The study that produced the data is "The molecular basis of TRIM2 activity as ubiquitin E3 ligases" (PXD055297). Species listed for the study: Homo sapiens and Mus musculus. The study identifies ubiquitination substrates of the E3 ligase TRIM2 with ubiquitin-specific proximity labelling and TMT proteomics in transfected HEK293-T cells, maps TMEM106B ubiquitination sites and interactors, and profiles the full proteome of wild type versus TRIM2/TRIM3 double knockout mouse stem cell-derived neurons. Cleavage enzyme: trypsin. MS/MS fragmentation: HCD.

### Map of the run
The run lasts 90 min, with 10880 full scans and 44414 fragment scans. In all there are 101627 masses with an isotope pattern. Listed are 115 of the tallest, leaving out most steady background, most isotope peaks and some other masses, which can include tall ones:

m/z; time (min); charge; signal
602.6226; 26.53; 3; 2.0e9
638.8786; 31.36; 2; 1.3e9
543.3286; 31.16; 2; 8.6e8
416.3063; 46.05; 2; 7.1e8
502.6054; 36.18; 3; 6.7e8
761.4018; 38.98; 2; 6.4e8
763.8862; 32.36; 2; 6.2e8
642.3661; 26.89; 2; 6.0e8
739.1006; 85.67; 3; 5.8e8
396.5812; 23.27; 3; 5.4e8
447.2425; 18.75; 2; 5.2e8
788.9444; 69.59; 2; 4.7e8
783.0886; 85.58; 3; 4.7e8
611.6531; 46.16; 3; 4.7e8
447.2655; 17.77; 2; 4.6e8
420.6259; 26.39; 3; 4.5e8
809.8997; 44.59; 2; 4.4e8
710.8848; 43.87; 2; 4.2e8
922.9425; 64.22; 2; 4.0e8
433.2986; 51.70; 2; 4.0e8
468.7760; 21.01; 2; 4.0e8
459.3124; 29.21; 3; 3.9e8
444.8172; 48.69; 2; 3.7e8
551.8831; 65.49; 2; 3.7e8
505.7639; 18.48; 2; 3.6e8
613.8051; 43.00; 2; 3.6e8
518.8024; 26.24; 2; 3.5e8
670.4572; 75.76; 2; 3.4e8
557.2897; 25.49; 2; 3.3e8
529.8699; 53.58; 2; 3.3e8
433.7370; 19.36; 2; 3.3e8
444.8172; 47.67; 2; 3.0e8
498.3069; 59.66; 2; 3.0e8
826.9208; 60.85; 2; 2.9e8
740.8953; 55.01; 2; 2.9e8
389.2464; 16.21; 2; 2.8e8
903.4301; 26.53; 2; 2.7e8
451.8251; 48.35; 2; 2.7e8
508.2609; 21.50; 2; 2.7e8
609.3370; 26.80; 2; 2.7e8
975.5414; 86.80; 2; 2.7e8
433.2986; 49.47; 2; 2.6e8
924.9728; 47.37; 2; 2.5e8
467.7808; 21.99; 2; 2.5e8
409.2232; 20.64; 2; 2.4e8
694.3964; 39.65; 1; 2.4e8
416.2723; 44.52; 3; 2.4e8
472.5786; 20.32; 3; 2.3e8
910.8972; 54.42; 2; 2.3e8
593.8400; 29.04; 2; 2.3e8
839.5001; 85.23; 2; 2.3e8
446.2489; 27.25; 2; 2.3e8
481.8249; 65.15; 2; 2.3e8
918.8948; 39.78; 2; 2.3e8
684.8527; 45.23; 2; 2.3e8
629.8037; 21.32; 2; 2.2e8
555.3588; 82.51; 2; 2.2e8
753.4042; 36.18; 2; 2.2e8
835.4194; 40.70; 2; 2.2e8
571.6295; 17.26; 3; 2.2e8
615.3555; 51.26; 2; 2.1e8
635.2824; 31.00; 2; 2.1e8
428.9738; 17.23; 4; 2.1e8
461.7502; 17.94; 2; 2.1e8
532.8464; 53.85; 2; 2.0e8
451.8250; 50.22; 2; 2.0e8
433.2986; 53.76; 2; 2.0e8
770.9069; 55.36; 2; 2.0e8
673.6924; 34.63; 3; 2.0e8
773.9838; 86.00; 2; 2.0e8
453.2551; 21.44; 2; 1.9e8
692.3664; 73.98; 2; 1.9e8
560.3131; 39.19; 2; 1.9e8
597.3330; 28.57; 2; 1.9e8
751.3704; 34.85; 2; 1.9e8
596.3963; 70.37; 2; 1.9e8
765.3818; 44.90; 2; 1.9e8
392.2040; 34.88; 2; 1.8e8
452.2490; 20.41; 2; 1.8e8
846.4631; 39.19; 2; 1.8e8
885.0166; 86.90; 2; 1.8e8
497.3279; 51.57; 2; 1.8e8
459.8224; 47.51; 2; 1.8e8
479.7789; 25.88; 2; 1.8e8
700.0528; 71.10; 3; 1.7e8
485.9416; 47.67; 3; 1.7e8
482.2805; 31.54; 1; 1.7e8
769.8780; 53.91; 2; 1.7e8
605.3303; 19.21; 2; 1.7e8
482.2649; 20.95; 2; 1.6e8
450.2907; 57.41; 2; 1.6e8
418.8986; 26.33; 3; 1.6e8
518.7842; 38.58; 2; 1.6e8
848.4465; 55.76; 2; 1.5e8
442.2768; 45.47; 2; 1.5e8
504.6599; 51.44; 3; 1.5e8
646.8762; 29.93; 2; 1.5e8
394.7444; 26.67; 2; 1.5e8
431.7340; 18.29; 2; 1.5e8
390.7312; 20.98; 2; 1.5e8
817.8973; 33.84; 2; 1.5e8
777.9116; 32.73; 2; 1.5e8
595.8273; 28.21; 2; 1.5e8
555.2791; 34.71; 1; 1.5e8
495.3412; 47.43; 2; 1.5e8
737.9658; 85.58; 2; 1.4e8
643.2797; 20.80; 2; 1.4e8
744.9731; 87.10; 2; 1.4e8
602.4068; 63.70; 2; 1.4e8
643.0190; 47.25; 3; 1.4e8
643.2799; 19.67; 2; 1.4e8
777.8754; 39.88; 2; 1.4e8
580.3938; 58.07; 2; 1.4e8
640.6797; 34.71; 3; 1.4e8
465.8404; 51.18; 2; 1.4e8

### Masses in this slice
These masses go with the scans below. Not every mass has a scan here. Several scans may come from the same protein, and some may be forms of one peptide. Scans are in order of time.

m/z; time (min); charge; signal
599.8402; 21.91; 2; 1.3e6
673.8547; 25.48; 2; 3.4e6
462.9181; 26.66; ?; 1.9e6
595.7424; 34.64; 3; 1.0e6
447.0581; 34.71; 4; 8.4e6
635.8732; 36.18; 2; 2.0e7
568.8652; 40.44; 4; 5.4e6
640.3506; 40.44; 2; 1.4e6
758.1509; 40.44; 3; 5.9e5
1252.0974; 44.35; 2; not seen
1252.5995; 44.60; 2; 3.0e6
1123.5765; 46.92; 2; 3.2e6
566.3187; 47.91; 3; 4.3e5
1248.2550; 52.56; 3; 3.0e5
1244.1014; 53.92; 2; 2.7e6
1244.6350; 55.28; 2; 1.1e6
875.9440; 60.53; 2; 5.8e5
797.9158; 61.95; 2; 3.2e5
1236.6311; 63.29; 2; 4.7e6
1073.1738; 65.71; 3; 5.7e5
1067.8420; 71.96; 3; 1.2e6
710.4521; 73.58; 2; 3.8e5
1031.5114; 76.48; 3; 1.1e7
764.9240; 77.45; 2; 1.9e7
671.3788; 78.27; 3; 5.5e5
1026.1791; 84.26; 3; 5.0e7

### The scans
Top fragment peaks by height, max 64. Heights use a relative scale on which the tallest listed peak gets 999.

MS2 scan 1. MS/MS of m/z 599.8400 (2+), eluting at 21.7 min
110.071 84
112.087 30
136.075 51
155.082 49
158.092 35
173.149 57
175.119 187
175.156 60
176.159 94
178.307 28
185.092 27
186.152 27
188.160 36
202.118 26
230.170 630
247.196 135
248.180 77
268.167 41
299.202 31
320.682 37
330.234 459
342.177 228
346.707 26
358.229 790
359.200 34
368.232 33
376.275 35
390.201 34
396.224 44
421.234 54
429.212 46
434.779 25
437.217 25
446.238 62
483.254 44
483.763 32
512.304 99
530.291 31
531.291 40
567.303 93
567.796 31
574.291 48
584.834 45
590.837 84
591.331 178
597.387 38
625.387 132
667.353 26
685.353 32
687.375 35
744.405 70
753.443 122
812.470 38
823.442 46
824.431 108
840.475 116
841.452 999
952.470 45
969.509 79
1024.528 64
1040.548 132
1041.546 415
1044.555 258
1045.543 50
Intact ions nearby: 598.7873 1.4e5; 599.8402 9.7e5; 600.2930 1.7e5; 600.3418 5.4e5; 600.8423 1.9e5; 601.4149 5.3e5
Possible sequences:
1) [TMT6plex]-QPGIQSPSR | 99%
Source protein: Microtubule-associated protein 1B (Map1b, P14873)
Fragment matches: 112.09 (imm. R-NH3) | 155.08 (PG internal) | 158.09 (y1-NH3) | 175.12 (y1) | 185.09 (SP internal) | 230.17 (whole tag) | 268.17 (PGI internal) | 330.23 (a1) | 342.18 (y3-NH3) | 358.23 (b1) | 359.20 (y3) | 396.22 (PGIQ internal) | 421.23 (y8++) | 429.21 (y4-NH3) | 446.24 (y4) | 483.25 (PGIQS internal) | 512.30 (b3) | 574.29 (y5) | 590.84 (precursor-H2O++) | 591.33 (precursor-NH3++) | 597.39 (a4) | 625.39 (b4) | 687.38 (y6) | 744.41 (y7) | 753.44 (b5) | 823.44 (b6-NH3) | 824.43 (y8-NH3) | 840.48 (b6) | 841.45 (y8)

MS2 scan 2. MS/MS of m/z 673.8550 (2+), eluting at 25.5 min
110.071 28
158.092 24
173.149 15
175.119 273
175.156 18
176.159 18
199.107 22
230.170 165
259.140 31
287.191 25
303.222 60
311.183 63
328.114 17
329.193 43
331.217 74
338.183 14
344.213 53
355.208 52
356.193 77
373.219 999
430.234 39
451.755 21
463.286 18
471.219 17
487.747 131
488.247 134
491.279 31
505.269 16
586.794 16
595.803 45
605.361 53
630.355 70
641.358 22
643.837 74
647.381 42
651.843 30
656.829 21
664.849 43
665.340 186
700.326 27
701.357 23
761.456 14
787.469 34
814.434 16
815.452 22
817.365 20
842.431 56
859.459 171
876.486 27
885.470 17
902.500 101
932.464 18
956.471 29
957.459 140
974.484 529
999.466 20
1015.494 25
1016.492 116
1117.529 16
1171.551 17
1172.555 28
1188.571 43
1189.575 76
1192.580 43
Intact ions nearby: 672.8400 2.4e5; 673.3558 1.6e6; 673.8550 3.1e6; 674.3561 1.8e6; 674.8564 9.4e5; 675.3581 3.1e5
Possible sequences:
1) [TMT6plex]-NFRPDDPTR | 99%
Source protein: Dynamin-2 (Dnm2, P39054)
Fragment matches: 158.09 (y1-NH3) | 175.12 (y1) | 199.11 (PT internal) | 230.17 (whole tag) | 259.14 (y2-NH3) | 328.11 (PDD internal) | 344.21 (b1) | 355.21 (y3-H2O) | 356.19 (y3-NH3) | 373.22 (y3) | 430.23 (b5++) | 463.29 (a2) | 471.22 (y4-NH3) | 487.75 (b6++) | 488.25 (y4) | 491.28 (b2) | 586.79 (b8++) | 630.36 (b3-NH3) | 647.38 (b3) | 664.85 (precursor-H2O++) | 665.34 (precursor-NH3++) | 700.33 (y6) | 842.43 (b5-NH3) | 859.46 (b5) | 956.47 (b6-H2O) | 957.46 (b6-NH3) | 974.48 (b6)

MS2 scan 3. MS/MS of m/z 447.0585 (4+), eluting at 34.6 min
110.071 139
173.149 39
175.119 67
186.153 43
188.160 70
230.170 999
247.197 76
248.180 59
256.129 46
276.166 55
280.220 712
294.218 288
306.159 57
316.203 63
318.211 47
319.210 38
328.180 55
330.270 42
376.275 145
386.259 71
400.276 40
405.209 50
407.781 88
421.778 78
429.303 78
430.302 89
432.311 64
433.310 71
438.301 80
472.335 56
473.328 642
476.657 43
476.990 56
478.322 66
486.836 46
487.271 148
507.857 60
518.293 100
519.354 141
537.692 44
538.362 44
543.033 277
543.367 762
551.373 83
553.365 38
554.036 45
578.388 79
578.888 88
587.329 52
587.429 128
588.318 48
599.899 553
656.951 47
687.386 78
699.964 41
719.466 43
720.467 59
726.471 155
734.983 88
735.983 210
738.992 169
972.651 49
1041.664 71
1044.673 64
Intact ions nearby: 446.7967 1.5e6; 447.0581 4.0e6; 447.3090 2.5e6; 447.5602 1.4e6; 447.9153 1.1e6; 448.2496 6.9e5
Possible sequences:
1) [TMT6plex]-K[TMT6plex]PSALK[TMT6plex]PK[TMT6plex] | 99%
Source protein: Microtubule-associated protein 1B (Map1b, P14873)
Fragment matches: 230.17 (whole tag) | 256.13 (PSA internal) | 294.22 (b1++) | 376.28 (y1) | 386.26 (b3++) | 421.78 (b4++) | 438.30 (b6+++) | 472.34 (y4++) | 473.33 (y2) | 478.32 (b5++) | 507.86 (y5++) | 551.37 (y6++) | 587.43 (b1) | 599.90 (y7++) | 656.95 (b6++) | 726.47 (PSALK[TMT6plex] internal)

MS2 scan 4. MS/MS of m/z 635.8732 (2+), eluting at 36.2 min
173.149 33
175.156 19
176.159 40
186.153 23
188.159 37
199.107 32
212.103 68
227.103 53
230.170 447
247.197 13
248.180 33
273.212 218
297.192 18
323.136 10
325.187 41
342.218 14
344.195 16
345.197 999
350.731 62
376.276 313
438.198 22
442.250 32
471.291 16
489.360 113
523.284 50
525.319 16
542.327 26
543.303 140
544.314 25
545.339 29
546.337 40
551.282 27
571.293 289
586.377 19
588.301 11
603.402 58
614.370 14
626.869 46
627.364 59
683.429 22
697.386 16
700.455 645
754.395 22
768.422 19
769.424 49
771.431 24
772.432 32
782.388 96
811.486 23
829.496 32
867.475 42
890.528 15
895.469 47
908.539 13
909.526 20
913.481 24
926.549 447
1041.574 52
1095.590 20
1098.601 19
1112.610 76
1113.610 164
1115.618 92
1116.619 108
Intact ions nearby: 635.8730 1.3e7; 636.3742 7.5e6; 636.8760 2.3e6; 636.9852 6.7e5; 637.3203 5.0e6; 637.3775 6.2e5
Possible sequences:
1) [TMT6plex]-DPEPNIK[TMT6plex] | 99%
Source protein: Microtubule-associated protein 1B (Map1b, P14873)
Fragment matches: 199.11 (PE-CO internal) | 212.10 (PN internal) | 227.10 (PE internal) | 230.17 (whole tag) | 325.19 (PNI internal) | 342.22 (y4-NH3++) | 345.20 (b1) | 350.73 (y4++) | 376.28 (y1) | 438.20 (PEPN internal) | 442.25 (b2) | 489.36 (y2) | 543.30 (a3) | 551.28 (PEPNI internal) | 571.29 (b3) | 586.38 (y3-NH3) | 603.40 (y3) | 626.87 (precursor-H2O++) | 627.36 (precursor-NH3++) | 683.43 (y4-NH3) | 700.46 (y4) | 754.40 (a5) | 782.39 (b5) | 811.49 (y5-H2O) | 829.50 (y5) | 867.48 (a6) | 895.47 (b6) | 908.54 (y6-H2O) | 909.53 (y6-NH3) | 926.55 (y6)

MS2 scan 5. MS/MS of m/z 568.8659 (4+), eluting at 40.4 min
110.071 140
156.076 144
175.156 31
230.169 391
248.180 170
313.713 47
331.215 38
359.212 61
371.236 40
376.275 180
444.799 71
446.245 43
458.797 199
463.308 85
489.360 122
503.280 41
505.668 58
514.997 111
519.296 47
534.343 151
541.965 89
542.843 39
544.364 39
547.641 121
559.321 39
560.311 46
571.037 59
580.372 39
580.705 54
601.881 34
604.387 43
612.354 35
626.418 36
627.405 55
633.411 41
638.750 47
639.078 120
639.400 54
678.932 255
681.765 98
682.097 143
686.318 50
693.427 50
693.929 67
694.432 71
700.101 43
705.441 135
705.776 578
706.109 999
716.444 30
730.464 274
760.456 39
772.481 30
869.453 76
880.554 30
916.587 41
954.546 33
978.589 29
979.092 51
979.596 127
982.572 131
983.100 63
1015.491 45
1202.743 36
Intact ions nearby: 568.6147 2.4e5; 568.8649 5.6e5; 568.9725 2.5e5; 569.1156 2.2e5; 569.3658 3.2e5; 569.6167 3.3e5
Possible sequences:
1) [TMT6plex]-ESLK[TMT6plex]PATK[TMT6plex]PVASK[TMT6plex] | 99%
Source protein: Microtubule-associated protein 1B (Map1b, P14873)
Fragment matches: 230.17 (whole tag) | 331.22 (a1) | 359.21 (b1) | 376.28 (y1) | 446.25 (b2) | 458.80 (b4++) | 463.31 (y2) | 515.00 (b8+++) | 534.34 (y3) | 542.84 (b6++) | 544.36 (y6++) | 580.37 (b10+++) | 580.71 (b10+++ isotope) | 627.41 (K[TMT6plex]PAT internal) | 633.41 (y4) | 638.75 (y12+++) | 678.93 (y9++) | 730.46 (y5) | 916.59 (b4)

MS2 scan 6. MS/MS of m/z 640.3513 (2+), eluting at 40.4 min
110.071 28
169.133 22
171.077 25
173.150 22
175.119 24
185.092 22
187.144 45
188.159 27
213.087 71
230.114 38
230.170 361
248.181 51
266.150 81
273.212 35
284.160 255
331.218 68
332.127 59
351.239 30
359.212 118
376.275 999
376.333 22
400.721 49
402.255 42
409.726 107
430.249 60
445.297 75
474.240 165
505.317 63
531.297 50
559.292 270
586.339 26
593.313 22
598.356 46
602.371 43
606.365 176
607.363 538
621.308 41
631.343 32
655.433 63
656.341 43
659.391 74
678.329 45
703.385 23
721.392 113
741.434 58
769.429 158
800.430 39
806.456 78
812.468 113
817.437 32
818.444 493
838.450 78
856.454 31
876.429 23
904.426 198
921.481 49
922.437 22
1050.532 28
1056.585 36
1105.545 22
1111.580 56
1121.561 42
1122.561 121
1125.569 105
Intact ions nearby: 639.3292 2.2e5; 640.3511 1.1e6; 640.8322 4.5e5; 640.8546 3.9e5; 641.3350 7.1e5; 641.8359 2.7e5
Possible sequences:
1) [TMT6plex]-EDFGPEK[TMT6plex] | 99%
Source protein: Microtubule-associated protein 1B (Map1b, P14873)
Fragment matches: 230.17 (whole tag) | 331.22 (a1) | 359.21 (b1) | 376.28 (y1) | 474.24 (b2) | 505.32 (y2) | 593.31 (a3) | 602.37 (y3) | 621.31 (b3) | 631.34 (precursor-H2O++) | 659.39 (y4) | 678.33 (b4) | 806.46 (y5) | 876.43 (a6) | 904.43 (b6) | 921.48 (y6)

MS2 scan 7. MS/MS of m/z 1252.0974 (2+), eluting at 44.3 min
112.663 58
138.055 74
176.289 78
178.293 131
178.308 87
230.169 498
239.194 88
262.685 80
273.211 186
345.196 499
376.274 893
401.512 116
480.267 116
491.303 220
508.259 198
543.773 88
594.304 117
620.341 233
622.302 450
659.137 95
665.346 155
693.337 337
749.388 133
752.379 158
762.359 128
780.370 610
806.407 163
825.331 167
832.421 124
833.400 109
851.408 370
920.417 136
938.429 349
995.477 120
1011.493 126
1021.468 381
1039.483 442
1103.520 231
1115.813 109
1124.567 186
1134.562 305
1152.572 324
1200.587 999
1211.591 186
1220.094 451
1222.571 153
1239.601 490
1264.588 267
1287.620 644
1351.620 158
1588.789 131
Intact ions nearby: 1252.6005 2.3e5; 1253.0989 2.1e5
Possible sequences:
1) [TMT6plex]-DYNASASTISPPSSM[Oxidation]EEDK[TMT6plex] | 99%
Source protein: Microtubule-associated protein 1B (Map1b, P14873)
Fragment matches: 230.17 (whole tag) | 345.20 (b1) | 376.27 (y1) | 480.27 (a2) | 491.30 (y2) | 508.26 (b2) | 594.30 (a3) | 620.34 (y3) | 622.30 (b3) | 665.35 (a4) | 693.34 (b4) | 749.39 (y4) | 752.38 (a5) | 762.36 (b5-H2O) | 780.37 (b5) | 832.42 (y5-CH4SO) | 833.40 (b6-H2O) | 851.41 (b6) | 1011.49 (a8) | 1021.47 (b8-H2O) | 1039.48 (b8) | 1134.56 (b9-H2O) | 1152.57 (b9) | 1200.59 (y9-CH4SO) | 1220.09 (precursor-CH4SO++) | 1222.57 (b10-NH3) | 1239.60 (b10) | 1264.59 (y9) | 1287.62 (y10-CH4SO) | 1351.62 (y10) | 1588.79 (y13-CH4SO)

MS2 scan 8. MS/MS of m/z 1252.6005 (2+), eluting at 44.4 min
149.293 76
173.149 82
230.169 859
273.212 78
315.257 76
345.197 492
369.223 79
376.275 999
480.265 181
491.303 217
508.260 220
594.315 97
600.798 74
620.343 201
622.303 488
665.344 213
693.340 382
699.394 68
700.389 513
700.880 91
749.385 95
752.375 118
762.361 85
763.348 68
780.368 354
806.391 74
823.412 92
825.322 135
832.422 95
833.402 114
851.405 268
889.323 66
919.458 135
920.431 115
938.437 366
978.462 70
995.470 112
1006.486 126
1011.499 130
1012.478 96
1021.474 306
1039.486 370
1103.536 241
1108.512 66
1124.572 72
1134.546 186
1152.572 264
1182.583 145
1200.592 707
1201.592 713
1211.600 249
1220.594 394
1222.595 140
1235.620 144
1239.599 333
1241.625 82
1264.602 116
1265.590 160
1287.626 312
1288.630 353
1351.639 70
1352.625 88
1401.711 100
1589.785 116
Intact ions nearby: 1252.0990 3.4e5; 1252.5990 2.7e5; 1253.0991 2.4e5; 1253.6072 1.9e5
Possible sequences:
1) [TMT6plex]-DYNASASTISPPSSM[Oxidation]EEDK[TMT6plex] as its M+1 isotope | 85%
2) [TMT6plex]-DYNASASTISPP[Oxidation]SSMEEDK[TMT6plex] as its M+1 isotope | 5%
3) [TMT6plex]-DYNASASTISP[Oxidation]PSSMEEDK[TMT6plex] as its M+1 isotope | 5%
Positional isomers that this scan does not fully resolve.
Source protein: Microtubule-associated protein 1B (Map1b, P14873)
Fragment matches, assuming the first: 230.17 (whole tag) | 345.20 (b1) | 376.28 (y1) | 480.27 (a2) | 491.30 (y2) | 508.26 (b2) | 594.32 (a3) | 620.34 (y3) | 622.30 (b3) | 665.34 (a4) | 693.34 (b4) | 749.39 (y4) | 752.38 (a5) | 762.36 (b5-H2O) | 763.35 (b5-NH3) | 780.37 (b5) | 823.41 (a6) | 832.42 (y5-CH4SO) | 833.40 (b6-H2O) | 851.41 (b6) | 919.46 (y6-CH4SO) | 920.43 (b7-H2O) | 938.44 (b7) | 1006.49 (y7-CH4SO) | 1011.50 (a8) | 1021.47 (b8-H2O) | 1039.49 (b8) | 1103.54 (y8-CH4SO) | 1124.57 (a9) | 1134.55 (b9-H2O) | 1152.57 (b9) | 1200.59 (y9-CH4SO) | 1201.59 (y9-CH4SO isotope) | 1239.60 (b10) | 1264.60 (y9) | 1287.63 (y10-CH4SO) | 1288.63 (y10-CH4SO isotope) | 1351.64 (y10)

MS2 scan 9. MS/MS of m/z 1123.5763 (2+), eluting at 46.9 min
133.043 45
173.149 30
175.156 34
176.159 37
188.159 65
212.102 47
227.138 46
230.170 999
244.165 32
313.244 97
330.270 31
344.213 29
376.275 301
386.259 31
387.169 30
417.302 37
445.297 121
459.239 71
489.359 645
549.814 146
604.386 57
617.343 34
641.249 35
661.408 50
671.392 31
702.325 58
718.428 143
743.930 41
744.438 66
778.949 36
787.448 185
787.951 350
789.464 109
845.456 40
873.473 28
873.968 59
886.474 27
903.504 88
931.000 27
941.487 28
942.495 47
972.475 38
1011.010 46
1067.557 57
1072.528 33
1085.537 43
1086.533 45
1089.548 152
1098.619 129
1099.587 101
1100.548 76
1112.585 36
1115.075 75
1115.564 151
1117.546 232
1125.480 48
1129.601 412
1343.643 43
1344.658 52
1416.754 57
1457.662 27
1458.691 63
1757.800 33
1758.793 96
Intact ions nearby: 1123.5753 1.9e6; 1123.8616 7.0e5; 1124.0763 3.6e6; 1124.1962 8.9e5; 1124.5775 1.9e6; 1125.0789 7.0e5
Possible sequences:
1) [Acetyl]-ALC[Carbamidomethyl]NGDSK[TMT6plex]PENAGGDLK[TMT6plex] | 99%
Source protein: GMP synthase [glutamine-hydrolyzing] (Gmps, Q3THK7)
Fragment matches: 133.04 (imm. C(cam)) | 227.14 (b2) | 230.17 (whole tag) | 376.28 (y1) | 387.17 (b3) | 417.30 (SK[TMT6plex]-CO internal) | 445.30 (SK[TMT6plex] internal) | 489.36 (y2) | 604.39 (y3) | 617.34 (GDSK[TMT6plex] internal) | 661.41 (y4) | 671.39 (SK[TMT6plex]PE internal) | 718.43 (y5) | 743.93 (y10++) | 744.44 (y10++ isotope) | 787.45 (y11++) | 787.95 (y11++ isotope) | 789.46 (y6) | 873.47 (y13++) | 886.47 (y7-NH3) | 903.50 (y7) | 1089.55 (a8) | 1112.59 (y9-NH3) | 1117.55 (b8) | 1129.60 (y9) | 1343.64 (b10) | 1757.80 (b15)

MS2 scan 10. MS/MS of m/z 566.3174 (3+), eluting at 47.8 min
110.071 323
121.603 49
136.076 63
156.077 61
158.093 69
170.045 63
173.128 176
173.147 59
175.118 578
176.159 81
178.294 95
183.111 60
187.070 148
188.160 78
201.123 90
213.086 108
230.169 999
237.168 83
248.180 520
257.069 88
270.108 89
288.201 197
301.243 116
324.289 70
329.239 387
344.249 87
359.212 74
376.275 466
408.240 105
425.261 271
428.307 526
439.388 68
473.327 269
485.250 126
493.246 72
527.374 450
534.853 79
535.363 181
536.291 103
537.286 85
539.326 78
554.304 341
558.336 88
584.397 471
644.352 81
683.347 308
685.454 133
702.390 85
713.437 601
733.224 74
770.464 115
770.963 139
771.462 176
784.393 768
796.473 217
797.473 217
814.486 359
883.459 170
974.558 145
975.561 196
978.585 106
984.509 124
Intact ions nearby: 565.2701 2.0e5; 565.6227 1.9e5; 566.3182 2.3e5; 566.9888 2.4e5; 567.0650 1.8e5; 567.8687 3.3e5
Possible sequences:
1) [TMT6plex]-VVVGETVTEEHLR | 99%
Source protein: Microtubule-associated protein 1B (Map1b, P14873)
Fragment matches: 110.07 (imm. H) | 158.09 (y1-NH3) | 173.13 (TV-CO internal) | 175.12 (y1) | 183.11 (TV-H2O internal) | 187.07 (GE internal) | 201.12 (TV internal) | 230.17 (whole tag) | 288.20 (y2) | 301.24 (a1) | 329.24 (b1) | 425.26 (y3) | 428.31 (b2) | 527.37 (b3) | 536.29 (y4-H2O) | 554.30 (y4) | 584.40 (b4) | 683.35 (y5) | 713.44 (b5) | 784.39 (y6) | 796.47 (b6-H2O) | 797.47 (b6-H2O isotope) | 814.49 (b6) | 883.46 (y7) | 984.51 (y8)

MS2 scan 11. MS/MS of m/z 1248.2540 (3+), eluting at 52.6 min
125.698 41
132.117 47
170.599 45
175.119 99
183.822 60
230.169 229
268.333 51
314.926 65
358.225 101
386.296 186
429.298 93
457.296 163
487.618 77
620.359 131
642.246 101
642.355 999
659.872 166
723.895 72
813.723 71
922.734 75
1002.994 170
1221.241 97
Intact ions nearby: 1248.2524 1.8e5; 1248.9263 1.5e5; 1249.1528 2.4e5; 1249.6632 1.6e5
Possible sequences:
1) [TMT6plex]-AGVYPEK[TMT6plex]DQAENEDGAQENTFSM[Oxidation]DPQLER | 90%
Source protein: Dynamin-2 (Dnm2, P39054)
Fragment matches: 175.12 (y1) | 230.17 (whole tag) | 358.23 (b2) | 429.30 (a3) | 457.30 (b3) | 620.36 (b4) | 642.36 (y5) | 659.87 (b8++) | 723.90 (b9++) | 1002.99 (b14++)

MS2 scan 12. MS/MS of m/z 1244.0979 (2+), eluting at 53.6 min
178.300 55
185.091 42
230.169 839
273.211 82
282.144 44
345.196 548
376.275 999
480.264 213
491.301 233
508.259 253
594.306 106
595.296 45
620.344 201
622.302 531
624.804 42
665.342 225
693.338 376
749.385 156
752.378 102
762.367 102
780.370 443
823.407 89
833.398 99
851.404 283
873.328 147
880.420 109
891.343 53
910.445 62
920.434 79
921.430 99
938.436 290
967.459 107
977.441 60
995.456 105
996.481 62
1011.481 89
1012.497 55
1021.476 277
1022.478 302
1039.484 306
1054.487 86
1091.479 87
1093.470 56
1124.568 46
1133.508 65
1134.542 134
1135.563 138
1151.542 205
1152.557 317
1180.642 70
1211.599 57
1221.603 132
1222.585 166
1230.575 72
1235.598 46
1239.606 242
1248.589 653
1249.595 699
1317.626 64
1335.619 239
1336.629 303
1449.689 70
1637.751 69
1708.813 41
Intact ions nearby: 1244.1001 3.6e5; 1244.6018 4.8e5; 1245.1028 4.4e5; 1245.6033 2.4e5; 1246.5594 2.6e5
Against scan 7, this peptide measures about 16.00 Da lighter. The peaks in common include that scan's b6, b8, b9, b10, y1, y2, y3 and y4. Shifted by that mass: scan 7's y9 to 1248.59, y10 to 1335.62.
Possible sequences:
1) [TMT6plex]-DYNASASTISPPSSMEEDK[TMT6plex] | 99%
Source protein: Microtubule-associated protein 1B (Map1b, P14873)
Fragment matches: 185.09 (SP internal) | 230.17 (whole tag) | 282.14 (SPP internal) | 345.20 (b1) | 376.28 (y1) | 480.26 (a2) | 491.30 (y2) | 508.26 (b2) | 594.31 (a3) | 620.34 (y3) | 622.30 (b3) | 624.80 (y9++) | 665.34 (a4) | 693.34 (b4) | 749.39 (y4) | 752.38 (a5) | 762.37 (b5-H2O) | 780.37 (b5) | 823.41 (a6) | 833.40 (b6-H2O) | 851.40 (b6) | 880.42 (y5) | 910.45 (a7) | 920.43 (b7-H2O) | 938.44 (b7) | 967.46 (y6) | 1021.48 (b8-H2O) | 1022.48 (b8-H2O isotope) | 1039.48 (b8) | 1054.49 (y7) | 1124.57 (a9) | 1151.54 (y8) | 1152.56 (b9) | 1211.60 (a10) | 1221.60 (b10-H2O) | 1222.59 (b10-NH3) | 1230.58 (y9-H2O) | 1235.60 (precursor-NH3++) | 1239.61 (b10) | 1248.59 (y9) | 1249.60 (y9 isotope) | 1317.63 (y10-H2O) | 1335.62 (y10) | 1336.63 (y10 isotope)

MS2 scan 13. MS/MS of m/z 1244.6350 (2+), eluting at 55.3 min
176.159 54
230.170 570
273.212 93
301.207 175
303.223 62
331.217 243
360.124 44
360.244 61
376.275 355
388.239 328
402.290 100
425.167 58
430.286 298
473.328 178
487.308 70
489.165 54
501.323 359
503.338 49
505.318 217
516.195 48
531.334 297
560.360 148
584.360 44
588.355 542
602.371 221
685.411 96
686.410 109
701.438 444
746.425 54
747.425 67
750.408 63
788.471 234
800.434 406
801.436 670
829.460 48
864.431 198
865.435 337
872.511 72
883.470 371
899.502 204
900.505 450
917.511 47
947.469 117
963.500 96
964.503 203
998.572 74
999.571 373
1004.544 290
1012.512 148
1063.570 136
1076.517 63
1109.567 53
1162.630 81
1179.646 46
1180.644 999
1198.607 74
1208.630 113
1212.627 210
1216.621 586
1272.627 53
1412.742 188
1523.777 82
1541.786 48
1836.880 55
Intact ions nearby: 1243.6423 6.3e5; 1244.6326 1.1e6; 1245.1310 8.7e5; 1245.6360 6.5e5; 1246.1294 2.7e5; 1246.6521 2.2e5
Possible sequences:
1) [TMT6plex]-ASLSPM[Oxidation]DEPVPDSESPVEK[TMT6plex] | 98%
Source protein: Microtubule-associated protein 1B (Map1b, P14873)
Fragment matches: 230.17 (whole tag) | 273.21 (a1) | 301.21 (b1) | 360.12 (PM[Oxidation]D internal) | 360.24 (a2) | 376.28 (y1) | 388.24 (b2) | 473.33 (a3) | 487.31 (y2-H2O) | 489.17 (PM[Oxidation]DE internal) | 501.32 (b3) | 505.32 (y2) | 516.20 (PDSES internal) | 560.36 (a4) | 588.36 (b4) | 685.41 (b5) | 701.44 (y4) | 788.47 (y5) | 883.47 (b7-CH4SO) | 899.50 (y6-H2O) | 917.51 (y6) | 947.47 (b7) | 1004.54 (y7) | 1012.51 (b8-CH4SO) | 1076.52 (b8) | 1109.57 (b9-CH4SO) | 1198.61 (y9-H2O) | 1208.63 (b10-CH4SO) | 1212.63 (precursor-CH4SO++) | 1216.62 (y9) | 1272.63 (b10) | 1412.74 (y11) | 1523.78 (y12-H2O) | 1541.79 (y12)

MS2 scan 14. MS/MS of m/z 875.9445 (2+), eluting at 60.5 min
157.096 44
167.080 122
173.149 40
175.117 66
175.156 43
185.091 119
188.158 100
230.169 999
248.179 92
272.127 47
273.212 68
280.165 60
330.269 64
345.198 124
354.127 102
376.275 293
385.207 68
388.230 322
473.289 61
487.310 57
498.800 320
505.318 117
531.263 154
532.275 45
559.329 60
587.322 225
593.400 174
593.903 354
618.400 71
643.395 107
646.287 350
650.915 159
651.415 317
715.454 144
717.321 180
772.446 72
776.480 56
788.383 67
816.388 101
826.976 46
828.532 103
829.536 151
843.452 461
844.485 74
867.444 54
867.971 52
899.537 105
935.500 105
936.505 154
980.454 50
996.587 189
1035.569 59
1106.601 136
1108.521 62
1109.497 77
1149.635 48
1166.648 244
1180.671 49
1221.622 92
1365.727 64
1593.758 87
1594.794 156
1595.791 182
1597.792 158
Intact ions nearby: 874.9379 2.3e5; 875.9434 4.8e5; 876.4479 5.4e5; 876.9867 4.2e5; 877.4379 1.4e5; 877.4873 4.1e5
Possible sequences: unknown

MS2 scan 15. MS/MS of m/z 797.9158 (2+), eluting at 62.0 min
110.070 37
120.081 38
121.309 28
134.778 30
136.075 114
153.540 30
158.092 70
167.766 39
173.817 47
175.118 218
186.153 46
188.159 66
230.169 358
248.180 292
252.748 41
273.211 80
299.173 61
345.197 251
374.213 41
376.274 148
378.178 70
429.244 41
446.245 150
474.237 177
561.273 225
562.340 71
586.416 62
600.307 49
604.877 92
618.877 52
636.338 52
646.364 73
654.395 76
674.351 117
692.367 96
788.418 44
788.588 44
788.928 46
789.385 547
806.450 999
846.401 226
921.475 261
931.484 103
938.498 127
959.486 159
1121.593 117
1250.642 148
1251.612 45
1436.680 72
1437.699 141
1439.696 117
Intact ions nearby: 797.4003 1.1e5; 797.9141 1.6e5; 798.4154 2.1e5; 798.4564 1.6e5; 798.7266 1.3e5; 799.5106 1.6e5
Possible sequences:
1) [TMT6plex]-DESLN[Deamidated]GLLQGYR | 99%
Source protein: Protein sidekick-1 (Sdk1, Q3UH53)
Fragment matches: 136.08 (imm. Y) | 158.09 (y1-NH3) | 175.12 (y1) | 230.17 (whole tag) | 299.17 (LQG internal) | 345.20 (b1) | 378.18 (y3-NH3) | 446.25 (a2) | 474.24 (b2) | 561.27 (b3) | 636.34 (y5) | 674.35 (b4) | 789.39 (b5) | 806.45 (y7) | 846.40 (b6) | 921.48 (y8) | 959.49 (b7) | 1121.59 (y10) | 1250.64 (y11)

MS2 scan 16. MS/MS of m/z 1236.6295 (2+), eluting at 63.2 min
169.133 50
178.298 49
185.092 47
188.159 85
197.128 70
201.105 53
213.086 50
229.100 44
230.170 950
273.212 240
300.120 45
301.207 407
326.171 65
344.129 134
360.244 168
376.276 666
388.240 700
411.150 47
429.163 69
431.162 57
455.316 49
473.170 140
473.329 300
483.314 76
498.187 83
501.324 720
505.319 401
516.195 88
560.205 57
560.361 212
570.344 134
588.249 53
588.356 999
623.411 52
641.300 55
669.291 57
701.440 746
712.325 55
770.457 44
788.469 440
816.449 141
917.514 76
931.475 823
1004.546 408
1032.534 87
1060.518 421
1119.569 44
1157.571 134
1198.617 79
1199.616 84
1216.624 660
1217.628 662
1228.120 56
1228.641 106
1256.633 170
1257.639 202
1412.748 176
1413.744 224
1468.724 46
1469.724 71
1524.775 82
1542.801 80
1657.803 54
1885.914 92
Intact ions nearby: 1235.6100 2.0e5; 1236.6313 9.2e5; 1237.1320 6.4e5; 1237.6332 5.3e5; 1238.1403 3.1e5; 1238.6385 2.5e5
Compared with scan 13, this peptide measures about 16.01 Da lighter. Recurring here: scan 13's y1, y2, y4, y5, y6, y7, y9 and y11. Shifted by that mass: that scan's b7 to 931.48, b8 to 1060.52, b10 to 1256.63.
Possible sequences:
1) [TMT6plex]-ASLSPMDEPVPDSESPVEK[TMT6plex] | 99%
Source protein: Microtubule-associated protein 1B (Map1b, P14873)
Fragment matches: 169.13 (PV-CO internal) | 185.09 (SP internal) | 197.13 (PV internal) | 201.11 (PM-CO internal) | 213.09 (PD internal) | 229.10 (PM internal) | 230.17 (whole tag) | 273.21 (a1) | 300.12 (PDS internal) | 301.21 (b1) | 326.17 (EPV internal) | 344.13 (PMD internal) | 360.24 (a2) | 376.28 (y1) | 388.24 (b2) | 429.16 (PDSE internal) | 431.16 (SPMD internal) | 473.17 (PMDE internal) | 473.33 (a3) | 483.31 (b3-H2O) | 501.32 (b3) | 505.32 (y2) | 516.20 (PDSES internal) | 560.36 (a4) | 570.34 (b4-H2O) | 588.36 (b4) | 669.29 (PMDEPV internal) | 701.44 (y4) | 770.46 (y5-H2O) | 788.47 (y5) | 816.45 (b6) | 917.51 (y6) | 931.48 (b7) | 1004.55 (y7) | 1060.52 (b8) | 1119.57 (y8) | 1157.57 (b9) | 1198.62 (y9-H2O) | 1199.62 (y9-H2O isotope) | 1216.62 (y9) | 1217.63 (y9 isotope) | 1228.12 (precursor-NH3++) | 1228.64 (a10) | 1256.63 (b10) | 1257.64 (b10 isotope) | 1412.75 (y11) | 1413.74 (y11 isotope) | 1468.72 (b12) | 1469.72 (b12 isotope) | 1524.78 (y12-NH3)

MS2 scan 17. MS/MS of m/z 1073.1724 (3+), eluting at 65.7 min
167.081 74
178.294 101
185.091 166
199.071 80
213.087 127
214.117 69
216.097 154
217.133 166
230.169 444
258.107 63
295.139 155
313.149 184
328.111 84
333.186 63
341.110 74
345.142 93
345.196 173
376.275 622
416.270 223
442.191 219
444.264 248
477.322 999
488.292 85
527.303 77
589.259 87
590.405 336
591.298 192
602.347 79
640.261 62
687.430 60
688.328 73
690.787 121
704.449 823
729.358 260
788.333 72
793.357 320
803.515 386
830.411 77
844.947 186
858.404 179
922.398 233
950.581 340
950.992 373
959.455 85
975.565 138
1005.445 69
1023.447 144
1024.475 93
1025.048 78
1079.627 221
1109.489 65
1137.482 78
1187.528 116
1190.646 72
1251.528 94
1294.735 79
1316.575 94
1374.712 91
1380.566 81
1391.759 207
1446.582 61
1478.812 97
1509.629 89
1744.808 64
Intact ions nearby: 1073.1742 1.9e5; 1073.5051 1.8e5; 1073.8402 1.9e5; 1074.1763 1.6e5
Possible sequences:
1) [TMT6plex]-DVM[Oxidation]SDETNNEETESPSQEFVNITK[TMT6plex] | 99%
Source protein: Microtubule-associated protein 1B (Map1b, P14873)
Fragment matches: 167.08 (SP-H2O internal) | 185.09 (SP internal) | 214.12 (VN internal) | 216.10 (TN internal) | 230.17 (whole tag) | 258.11 (QE internal) | 295.14 (PSQ-H2O internal) | 313.15 (PSQ internal) | 345.20 (b1) | 376.28 (y1) | 416.27 (a2) | 442.19 (PSQE internal) | 444.26 (b2) | 477.32 (y2) | 527.30 (b3-CH4SO) | 589.26 (PSQEF internal) | 590.41 (y3) | 591.30 (b3) | 688.33 (PSQEFV internal) | 704.45 (y4) | 729.36 (b5-CH4SO) | 793.36 (b5) | 803.52 (y5) | 858.40 (b6-CH4SO) | 922.40 (b6) | 950.58 (y6) | 959.46 (b7-CH4SO) | 1005.45 (b7-H2O) | 1023.45 (b7) | 1079.63 (y7) | 1109.49 (a8) | 1137.48 (b8) | 1187.53 (b9-CH4SO) | 1190.65 (y8-NH3) | 1251.53 (b9) | 1316.58 (b10-CH4SO) | 1380.57 (b10) | 1391.76 (y10) | 1478.81 (y11) | 1509.63 (b11)

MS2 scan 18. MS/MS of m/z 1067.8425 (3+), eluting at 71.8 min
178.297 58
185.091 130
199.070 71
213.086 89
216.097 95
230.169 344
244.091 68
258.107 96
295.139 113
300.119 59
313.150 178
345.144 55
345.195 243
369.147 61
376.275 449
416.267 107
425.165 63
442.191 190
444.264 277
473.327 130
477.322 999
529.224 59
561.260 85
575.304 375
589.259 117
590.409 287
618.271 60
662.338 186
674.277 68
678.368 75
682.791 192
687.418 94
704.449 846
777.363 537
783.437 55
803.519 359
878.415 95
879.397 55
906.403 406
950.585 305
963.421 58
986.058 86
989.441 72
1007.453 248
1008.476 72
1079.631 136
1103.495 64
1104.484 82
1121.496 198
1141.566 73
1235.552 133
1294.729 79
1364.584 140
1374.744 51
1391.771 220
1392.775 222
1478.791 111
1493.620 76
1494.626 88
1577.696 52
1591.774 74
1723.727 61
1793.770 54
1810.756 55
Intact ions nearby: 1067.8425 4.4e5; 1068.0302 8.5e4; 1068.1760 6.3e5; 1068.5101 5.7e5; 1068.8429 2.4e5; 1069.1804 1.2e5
Against scan 17, the neutral mass is about 15.99 Da lighter. Recurring here: scan 17's y2, y3, y4, y5, y6, y7, y10 and y11. Moved by the same mass: scan 17's b3 to 575.30, b5 to 777.36, b6 to 906.40, b7 to 1007.45, b8 to 1121.50.
Possible sequences:
1) [TMT6plex]-DVMSDETNNEETESPSQEFVNITK[TMT6plex] | 99%
Source protein: Microtubule-associated protein 1B (Map1b, P14873)
Fragment matches: 185.09 (SP internal) | 216.10 (TN internal) | 230.17 (whole tag) | 244.09 (NE internal) | 258.11 (QE internal) | 295.14 (PSQ-H2O internal) | 313.15 (PSQ internal) | 345.20 (b1) | 376.28 (y1) | 416.27 (a2) | 442.19 (PSQE internal) | 444.26 (b2) | 477.32 (y2) | 575.30 (b3) | 589.26 (PSQEF internal) | 590.41 (y3) | 662.34 (b4) | 687.42 (y4-NH3) | 704.45 (y4) | 777.36 (b5) | 803.52 (y5) | 878.42 (a6) | 906.40 (b6) | 950.59 (y6) | 989.44 (b7-H2O) | 1007.45 (b7) | 1079.63 (y7) | 1103.50 (b8-H2O) | 1121.50 (b8) | 1235.55 (b9) | 1294.73 (y9) | 1364.58 (b10) | 1374.74 (y10-NH3) | 1391.77 (y10) | 1392.78 (y10 isotope) | 1478.79 (y11) | 1493.62 (b11) | 1494.63 (b11 isotope) | 1723.73 (b13) | 1810.76 (b14)

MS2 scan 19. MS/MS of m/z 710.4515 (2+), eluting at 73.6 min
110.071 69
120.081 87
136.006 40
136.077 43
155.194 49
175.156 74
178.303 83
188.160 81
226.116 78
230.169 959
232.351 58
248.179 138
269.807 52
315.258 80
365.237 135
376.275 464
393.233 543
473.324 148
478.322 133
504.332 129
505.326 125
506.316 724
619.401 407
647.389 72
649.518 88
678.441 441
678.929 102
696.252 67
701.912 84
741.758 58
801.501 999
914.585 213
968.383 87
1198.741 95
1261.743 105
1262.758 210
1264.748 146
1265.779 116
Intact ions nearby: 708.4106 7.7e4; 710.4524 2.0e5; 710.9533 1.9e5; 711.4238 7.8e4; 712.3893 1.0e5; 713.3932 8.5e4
Possible sequences:
1) [TMT6plex]-YIIPSLQK[TMT6plex] | 95%
Source protein: Protein sidekick-1 (Sdk1, Q3UH53)
Fragment matches: 136.08 (imm. Y) | 230.17 (whole tag) | 365.24 (a1) | 376.28 (y1) | 393.23 (b1) | 478.32 (a2) | 504.33 (y2) | 506.32 (b2) | 619.40 (b3) | 801.50 (y5) | 914.59 (y6)

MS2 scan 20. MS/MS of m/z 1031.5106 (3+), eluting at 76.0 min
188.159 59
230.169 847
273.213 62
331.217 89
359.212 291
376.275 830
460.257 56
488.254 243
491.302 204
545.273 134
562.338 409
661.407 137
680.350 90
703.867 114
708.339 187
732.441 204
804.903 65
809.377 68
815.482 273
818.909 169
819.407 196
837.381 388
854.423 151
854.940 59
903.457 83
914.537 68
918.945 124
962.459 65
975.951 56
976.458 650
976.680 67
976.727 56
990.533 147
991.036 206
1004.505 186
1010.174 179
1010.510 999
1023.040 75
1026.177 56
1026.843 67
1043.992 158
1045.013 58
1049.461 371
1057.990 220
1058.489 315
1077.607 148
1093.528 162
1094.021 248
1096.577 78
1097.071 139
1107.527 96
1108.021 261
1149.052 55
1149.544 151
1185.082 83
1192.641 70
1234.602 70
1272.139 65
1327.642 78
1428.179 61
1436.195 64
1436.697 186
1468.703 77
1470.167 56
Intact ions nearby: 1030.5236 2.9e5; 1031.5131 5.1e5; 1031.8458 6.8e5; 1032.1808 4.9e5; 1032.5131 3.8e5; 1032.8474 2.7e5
Possible sequences:
1) [TMT6plex]-EEGYEPDK[TMT6plex]TEAEDYVM[Oxidation]AVADK[TMT6plex] | 99%
Source protein: Microtubule-associated protein 1B (Map1b, P14873)
Fragment matches: 230.17 (whole tag) | 331.22 (a1) | 359.21 (b1) | 376.28 (y1) | 460.26 (a2) | 488.25 (b2) | 491.30 (y2) | 545.27 (b3) | 562.34 (y3) | 661.41 (y4) | 703.87 (b8++) | 708.34 (b4) | 732.44 (y5) | 815.48 (y6-CH4SO) | 818.91 (b10++) | 819.41 (b10++ isotope) | 837.38 (b5) | 854.42 (b11++) | 918.95 (b12++) | 976.46 (b13++) | 1010.17 (precursor-CH4SO+++) | 1049.46 (b7) | 1057.99 (b14++) | 1058.49 (b14++ isotope) | 1077.61 (y8-CH4SO) | 1107.53 (b15++) | 1192.64 (y9-CH4SO)

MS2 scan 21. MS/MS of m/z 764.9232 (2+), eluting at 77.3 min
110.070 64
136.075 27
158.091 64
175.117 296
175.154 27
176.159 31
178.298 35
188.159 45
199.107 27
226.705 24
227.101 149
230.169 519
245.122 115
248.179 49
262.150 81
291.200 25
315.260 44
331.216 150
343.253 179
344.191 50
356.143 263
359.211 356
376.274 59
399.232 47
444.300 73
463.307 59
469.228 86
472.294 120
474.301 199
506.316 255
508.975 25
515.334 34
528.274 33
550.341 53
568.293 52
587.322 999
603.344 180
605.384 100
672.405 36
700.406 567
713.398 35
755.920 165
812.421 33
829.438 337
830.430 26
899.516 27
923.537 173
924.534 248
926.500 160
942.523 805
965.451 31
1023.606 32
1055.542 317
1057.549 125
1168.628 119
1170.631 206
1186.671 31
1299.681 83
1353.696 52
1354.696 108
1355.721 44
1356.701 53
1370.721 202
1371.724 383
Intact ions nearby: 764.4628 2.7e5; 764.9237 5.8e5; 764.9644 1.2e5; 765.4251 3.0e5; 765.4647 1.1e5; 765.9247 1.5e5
Possible sequences:
1) [TMT6plex]-ELDLPEELVSR | 99%
Source protein: GMP synthase [glutamine-hydrolyzing] (Gmps, Q3THK7)
Fragment matches: 158.09 (y1-NH3) | 175.12 (y1) | 199.11 (PE-CO internal) | 227.10 (PE internal) | 230.17 (whole tag) | 245.12 (y2-NH3) | 262.15 (y2) | 331.22 (a1) | 344.19 (y3-NH3) | 356.14 (PEE internal) | 359.21 (b1) | 444.30 (a2) | 469.23 (LPEE internal) | 472.29 (b2) | 474.30 (y4) | 568.29 (PEELV internal) | 587.32 (b3) | 603.34 (y5) | 700.41 (b4) | 755.92 (precursor-H2O++) | 829.44 (y7) | 926.50 (b6) | 942.52 (y8) | 1055.54 (b7) | 1057.55 (y9) | 1168.63 (b8) | 1170.63 (y10)
Probable second peptide in the scan: [TMT6plex]-LYVPLYSSK[TMT6plex] [z=2] - 376.27 (y1) | 463.31 (y2) | 506.32 (b2) | 550.34 (y3) | 605.38 (b3) | 713.40 (y4) | 923.54 (y6)

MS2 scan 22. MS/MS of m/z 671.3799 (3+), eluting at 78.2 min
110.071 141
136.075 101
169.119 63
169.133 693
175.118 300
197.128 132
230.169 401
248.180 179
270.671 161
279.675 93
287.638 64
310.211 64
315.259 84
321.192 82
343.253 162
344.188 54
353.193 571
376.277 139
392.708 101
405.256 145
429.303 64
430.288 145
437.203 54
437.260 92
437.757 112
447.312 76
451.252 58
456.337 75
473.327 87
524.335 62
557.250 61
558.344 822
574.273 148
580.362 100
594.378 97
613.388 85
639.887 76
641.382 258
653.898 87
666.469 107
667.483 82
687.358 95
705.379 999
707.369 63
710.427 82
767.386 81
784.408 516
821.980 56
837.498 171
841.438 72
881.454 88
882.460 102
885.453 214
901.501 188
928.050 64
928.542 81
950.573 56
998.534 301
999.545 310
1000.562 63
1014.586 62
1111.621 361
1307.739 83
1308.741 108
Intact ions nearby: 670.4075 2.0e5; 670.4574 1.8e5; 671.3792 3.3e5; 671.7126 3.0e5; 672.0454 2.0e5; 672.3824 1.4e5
Possible sequences:
1) [TMT6plex]-ISQM[Oxidation]PVILTPLHFDR | 99%
Source protein: GMP synthase [glutamine-hydrolyzing] (Gmps, Q3THK7)
Fragment matches: 110.07 (imm. H) | 169.13 (PV-CO internal) | 175.12 (y1) | 197.13 (PV internal) | 230.17 (whole tag) | 287.64 (y4++) | 310.21 (PVI internal) | 315.26 (a1) | 343.25 (b1) | 392.71 (y6++) | 430.29 (b2) | 557.25 (y4-NH3) | 558.34 (b3) | 574.27 (y4) | 641.38 (b4-CH4SO) | 687.36 (y5) | 705.38 (b4) | 767.39 (y6-NH3) | 784.41 (y6) | 837.50 (b6-CH4SO) | 885.45 (y7) | 901.50 (b6) | 998.53 (y8) | 999.55 (y8 isotope) | 1014.59 (b7) | 1111.62 (y9) | 1307.74 (y11) | 1308.74 (b10-NH3)

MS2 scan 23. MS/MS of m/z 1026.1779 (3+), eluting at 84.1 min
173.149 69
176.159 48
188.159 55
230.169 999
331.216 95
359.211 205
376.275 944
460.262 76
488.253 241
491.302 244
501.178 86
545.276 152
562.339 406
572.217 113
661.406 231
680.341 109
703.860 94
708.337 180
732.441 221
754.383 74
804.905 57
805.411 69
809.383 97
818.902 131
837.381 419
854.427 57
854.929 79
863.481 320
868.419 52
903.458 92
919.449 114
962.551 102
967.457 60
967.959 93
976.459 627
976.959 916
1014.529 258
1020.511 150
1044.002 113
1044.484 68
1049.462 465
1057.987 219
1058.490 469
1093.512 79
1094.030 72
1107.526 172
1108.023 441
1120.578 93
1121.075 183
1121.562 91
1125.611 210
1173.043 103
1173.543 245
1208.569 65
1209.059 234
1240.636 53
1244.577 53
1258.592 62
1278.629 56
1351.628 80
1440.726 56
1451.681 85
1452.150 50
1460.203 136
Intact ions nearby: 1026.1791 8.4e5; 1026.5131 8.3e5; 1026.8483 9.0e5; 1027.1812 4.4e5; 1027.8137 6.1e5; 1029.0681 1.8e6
Compared with scan 20, the neutral mass is about 16.00 Da lighter. The peaks in common include scan 20's b13++, b14++, b15++, y1, y2, y3, y4 and y5.
Possible sequences:
1) [TMT6plex]-EEGYEPDK[TMT6plex]TEAEDYVMAVADK[TMT6plex] | 99%
Source protein: Microtubule-associated protein 1B (Map1b, P14873)
Fragment matches: 230.17 (whole tag) | 331.22 (a1) | 359.21 (b1) | 376.28 (y1) | 460.26 (a2) | 488.25 (b2) | 491.30 (y2) | 545.28 (b3) | 562.34 (y3) | 661.41 (y4) | 680.34 (a4) | 703.86 (b8++) | 708.34 (b4) | 732.44 (y5) | 754.38 (b9++) | 809.38 (a5) | 818.90 (b10++) | 837.38 (b5) | 854.43 (b11++) | 854.93 (b11++ isotope) | 863.48 (y6) | 962.55 (y7) | 967.46 (b13-H2O++) | 967.96 (b13-H2O++ isotope) | 976.46 (b13++) | 976.96 (b13++ isotope) | 1014.53 (y14++) | 1020.51 (precursor-NH3+++) | 1049.46 (b7) | 1057.99 (b14++) | 1058.49 (b14++ isotope) | 1107.53 (b15++) | 1108.02 (b15++ isotope) | 1120.58 (y16++) | 1121.08 (y16++ isotope) | 1125.61 (y8) | 1173.04 (b16++) | 1173.54 (b16++ isotope) | 1208.57 (b17++) | 1240.64 (y9) | 1440.73 (y11)

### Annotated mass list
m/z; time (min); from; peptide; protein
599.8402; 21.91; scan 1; [TMT6plex]-QPGIQSPSR; Map1b
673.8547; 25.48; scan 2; [TMT6plex]-NFRPDDPTR; Dnm2
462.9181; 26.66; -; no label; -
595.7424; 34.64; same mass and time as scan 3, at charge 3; [TMT6plex]-K[TMT6plex]PSALK[TMT6plex]PK[TMT6plex]; Map1b
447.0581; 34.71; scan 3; [TMT6plex]-K[TMT6plex]PSALK[TMT6plex]PK[TMT6plex]; Map1b
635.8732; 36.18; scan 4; [TMT6plex]-DPEPNIK[TMT6plex]; Map1b
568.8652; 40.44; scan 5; [TMT6plex]-ESLK[TMT6plex]PATK[TMT6plex]PVASK[TMT6plex]; Map1b
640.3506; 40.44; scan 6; [TMT6plex]-EDFGPEK[TMT6plex]; Map1b
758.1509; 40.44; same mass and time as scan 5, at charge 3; [TMT6plex]-ESLK[TMT6plex]PATK[TMT6plex]PVASK[TMT6plex]; Map1b
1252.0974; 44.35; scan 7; [TMT6plex]-DYNASASTISPPSSM[Oxidation]EEDK[TMT6plex]; Map1b
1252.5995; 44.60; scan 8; [TMT6plex]-DYNASASTISPPSSM[Oxidation]EEDK[TMT6plex] as its M+1 isotope (site uncertain); Map1b
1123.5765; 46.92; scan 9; [Acetyl]-ALC[Carbamidomethyl]NGDSK[TMT6plex]PENAGGDLK[TMT6plex]; Gmps
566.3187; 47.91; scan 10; [TMT6plex]-VVVGETVTEEHLR; Map1b
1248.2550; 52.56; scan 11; [TMT6plex]-AGVYPEK[TMT6plex]DQAENEDGAQENTFSM[Oxidation]DPQLER; Dnm2
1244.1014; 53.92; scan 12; [TMT6plex]-DYNASASTISPPSSMEEDK[TMT6plex]; Map1b
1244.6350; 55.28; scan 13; [TMT6plex]-ASLSPM[Oxidation]DEPVPDSESPVEK[TMT6plex]; Map1b
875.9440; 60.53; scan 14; no label; -
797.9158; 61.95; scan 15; [TMT6plex]-DESLN[Deamidated]GLLQGYR; Sdk1
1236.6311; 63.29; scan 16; [TMT6plex]-ASLSPMDEPVPDSESPVEK[TMT6plex]; Map1b
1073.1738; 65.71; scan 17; [TMT6plex]-DVM[Oxidation]SDETNNEETESPSQEFVNITK[TMT6plex]; Map1b
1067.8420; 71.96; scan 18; [TMT6plex]-DVMSDETNNEETESPSQEFVNITK[TMT6plex]; Map1b
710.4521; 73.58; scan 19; [TMT6plex]-YIIPSLQK[TMT6plex]; Sdk1
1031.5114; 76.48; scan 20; [TMT6plex]-EEGYEPDK[TMT6plex]TEAEDYVM[Oxidation]AVADK[TMT6plex]; Map1b
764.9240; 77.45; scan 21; [TMT6plex]-ELDLPEELVSR; Gmps
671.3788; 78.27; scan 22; [TMT6plex]-ISQM[Oxidation]PVILTPLHFDR; Gmps
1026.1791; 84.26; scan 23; [TMT6plex]-EEGYEPDK[TMT6plex]TEAEDYVMAVADK[TMT6plex]; Map1b

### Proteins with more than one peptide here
- Scans 1, 3, 4, 5, 6, 7, 8, 10, 12, 13, 16, 17, 18, 20 and 23: 10 peptides of Microtubule-associated protein 1B (Map1b, P14873). These scans cover residues 41-53, 367-373, 543-555, 748-755, 1028-1048, 1068-1076, 1138-1161, 1195-1213, 1370-1388 and 1465-1471 of its 2464 residues.
- Scans 2 and 11: 2 peptides of Dynamin-2 (Dnm2, P39054). These scans cover residues 316-324 and 623-651 of its 870 residues.
- Scans 9, 21 and 22: 3 peptides of GMP synthase [glutamine-hydrolyzing] (Gmps, Q3THK7). These scans cover residues 2-18, 425-435 and 608-622 of its 693 residues.
- Scans 15 and 19: 2 peptides of Protein sidekick-1 (Sdk1, Q3UH53). These scans cover residues 136-143 and 1586-1597 of its 2193 residues.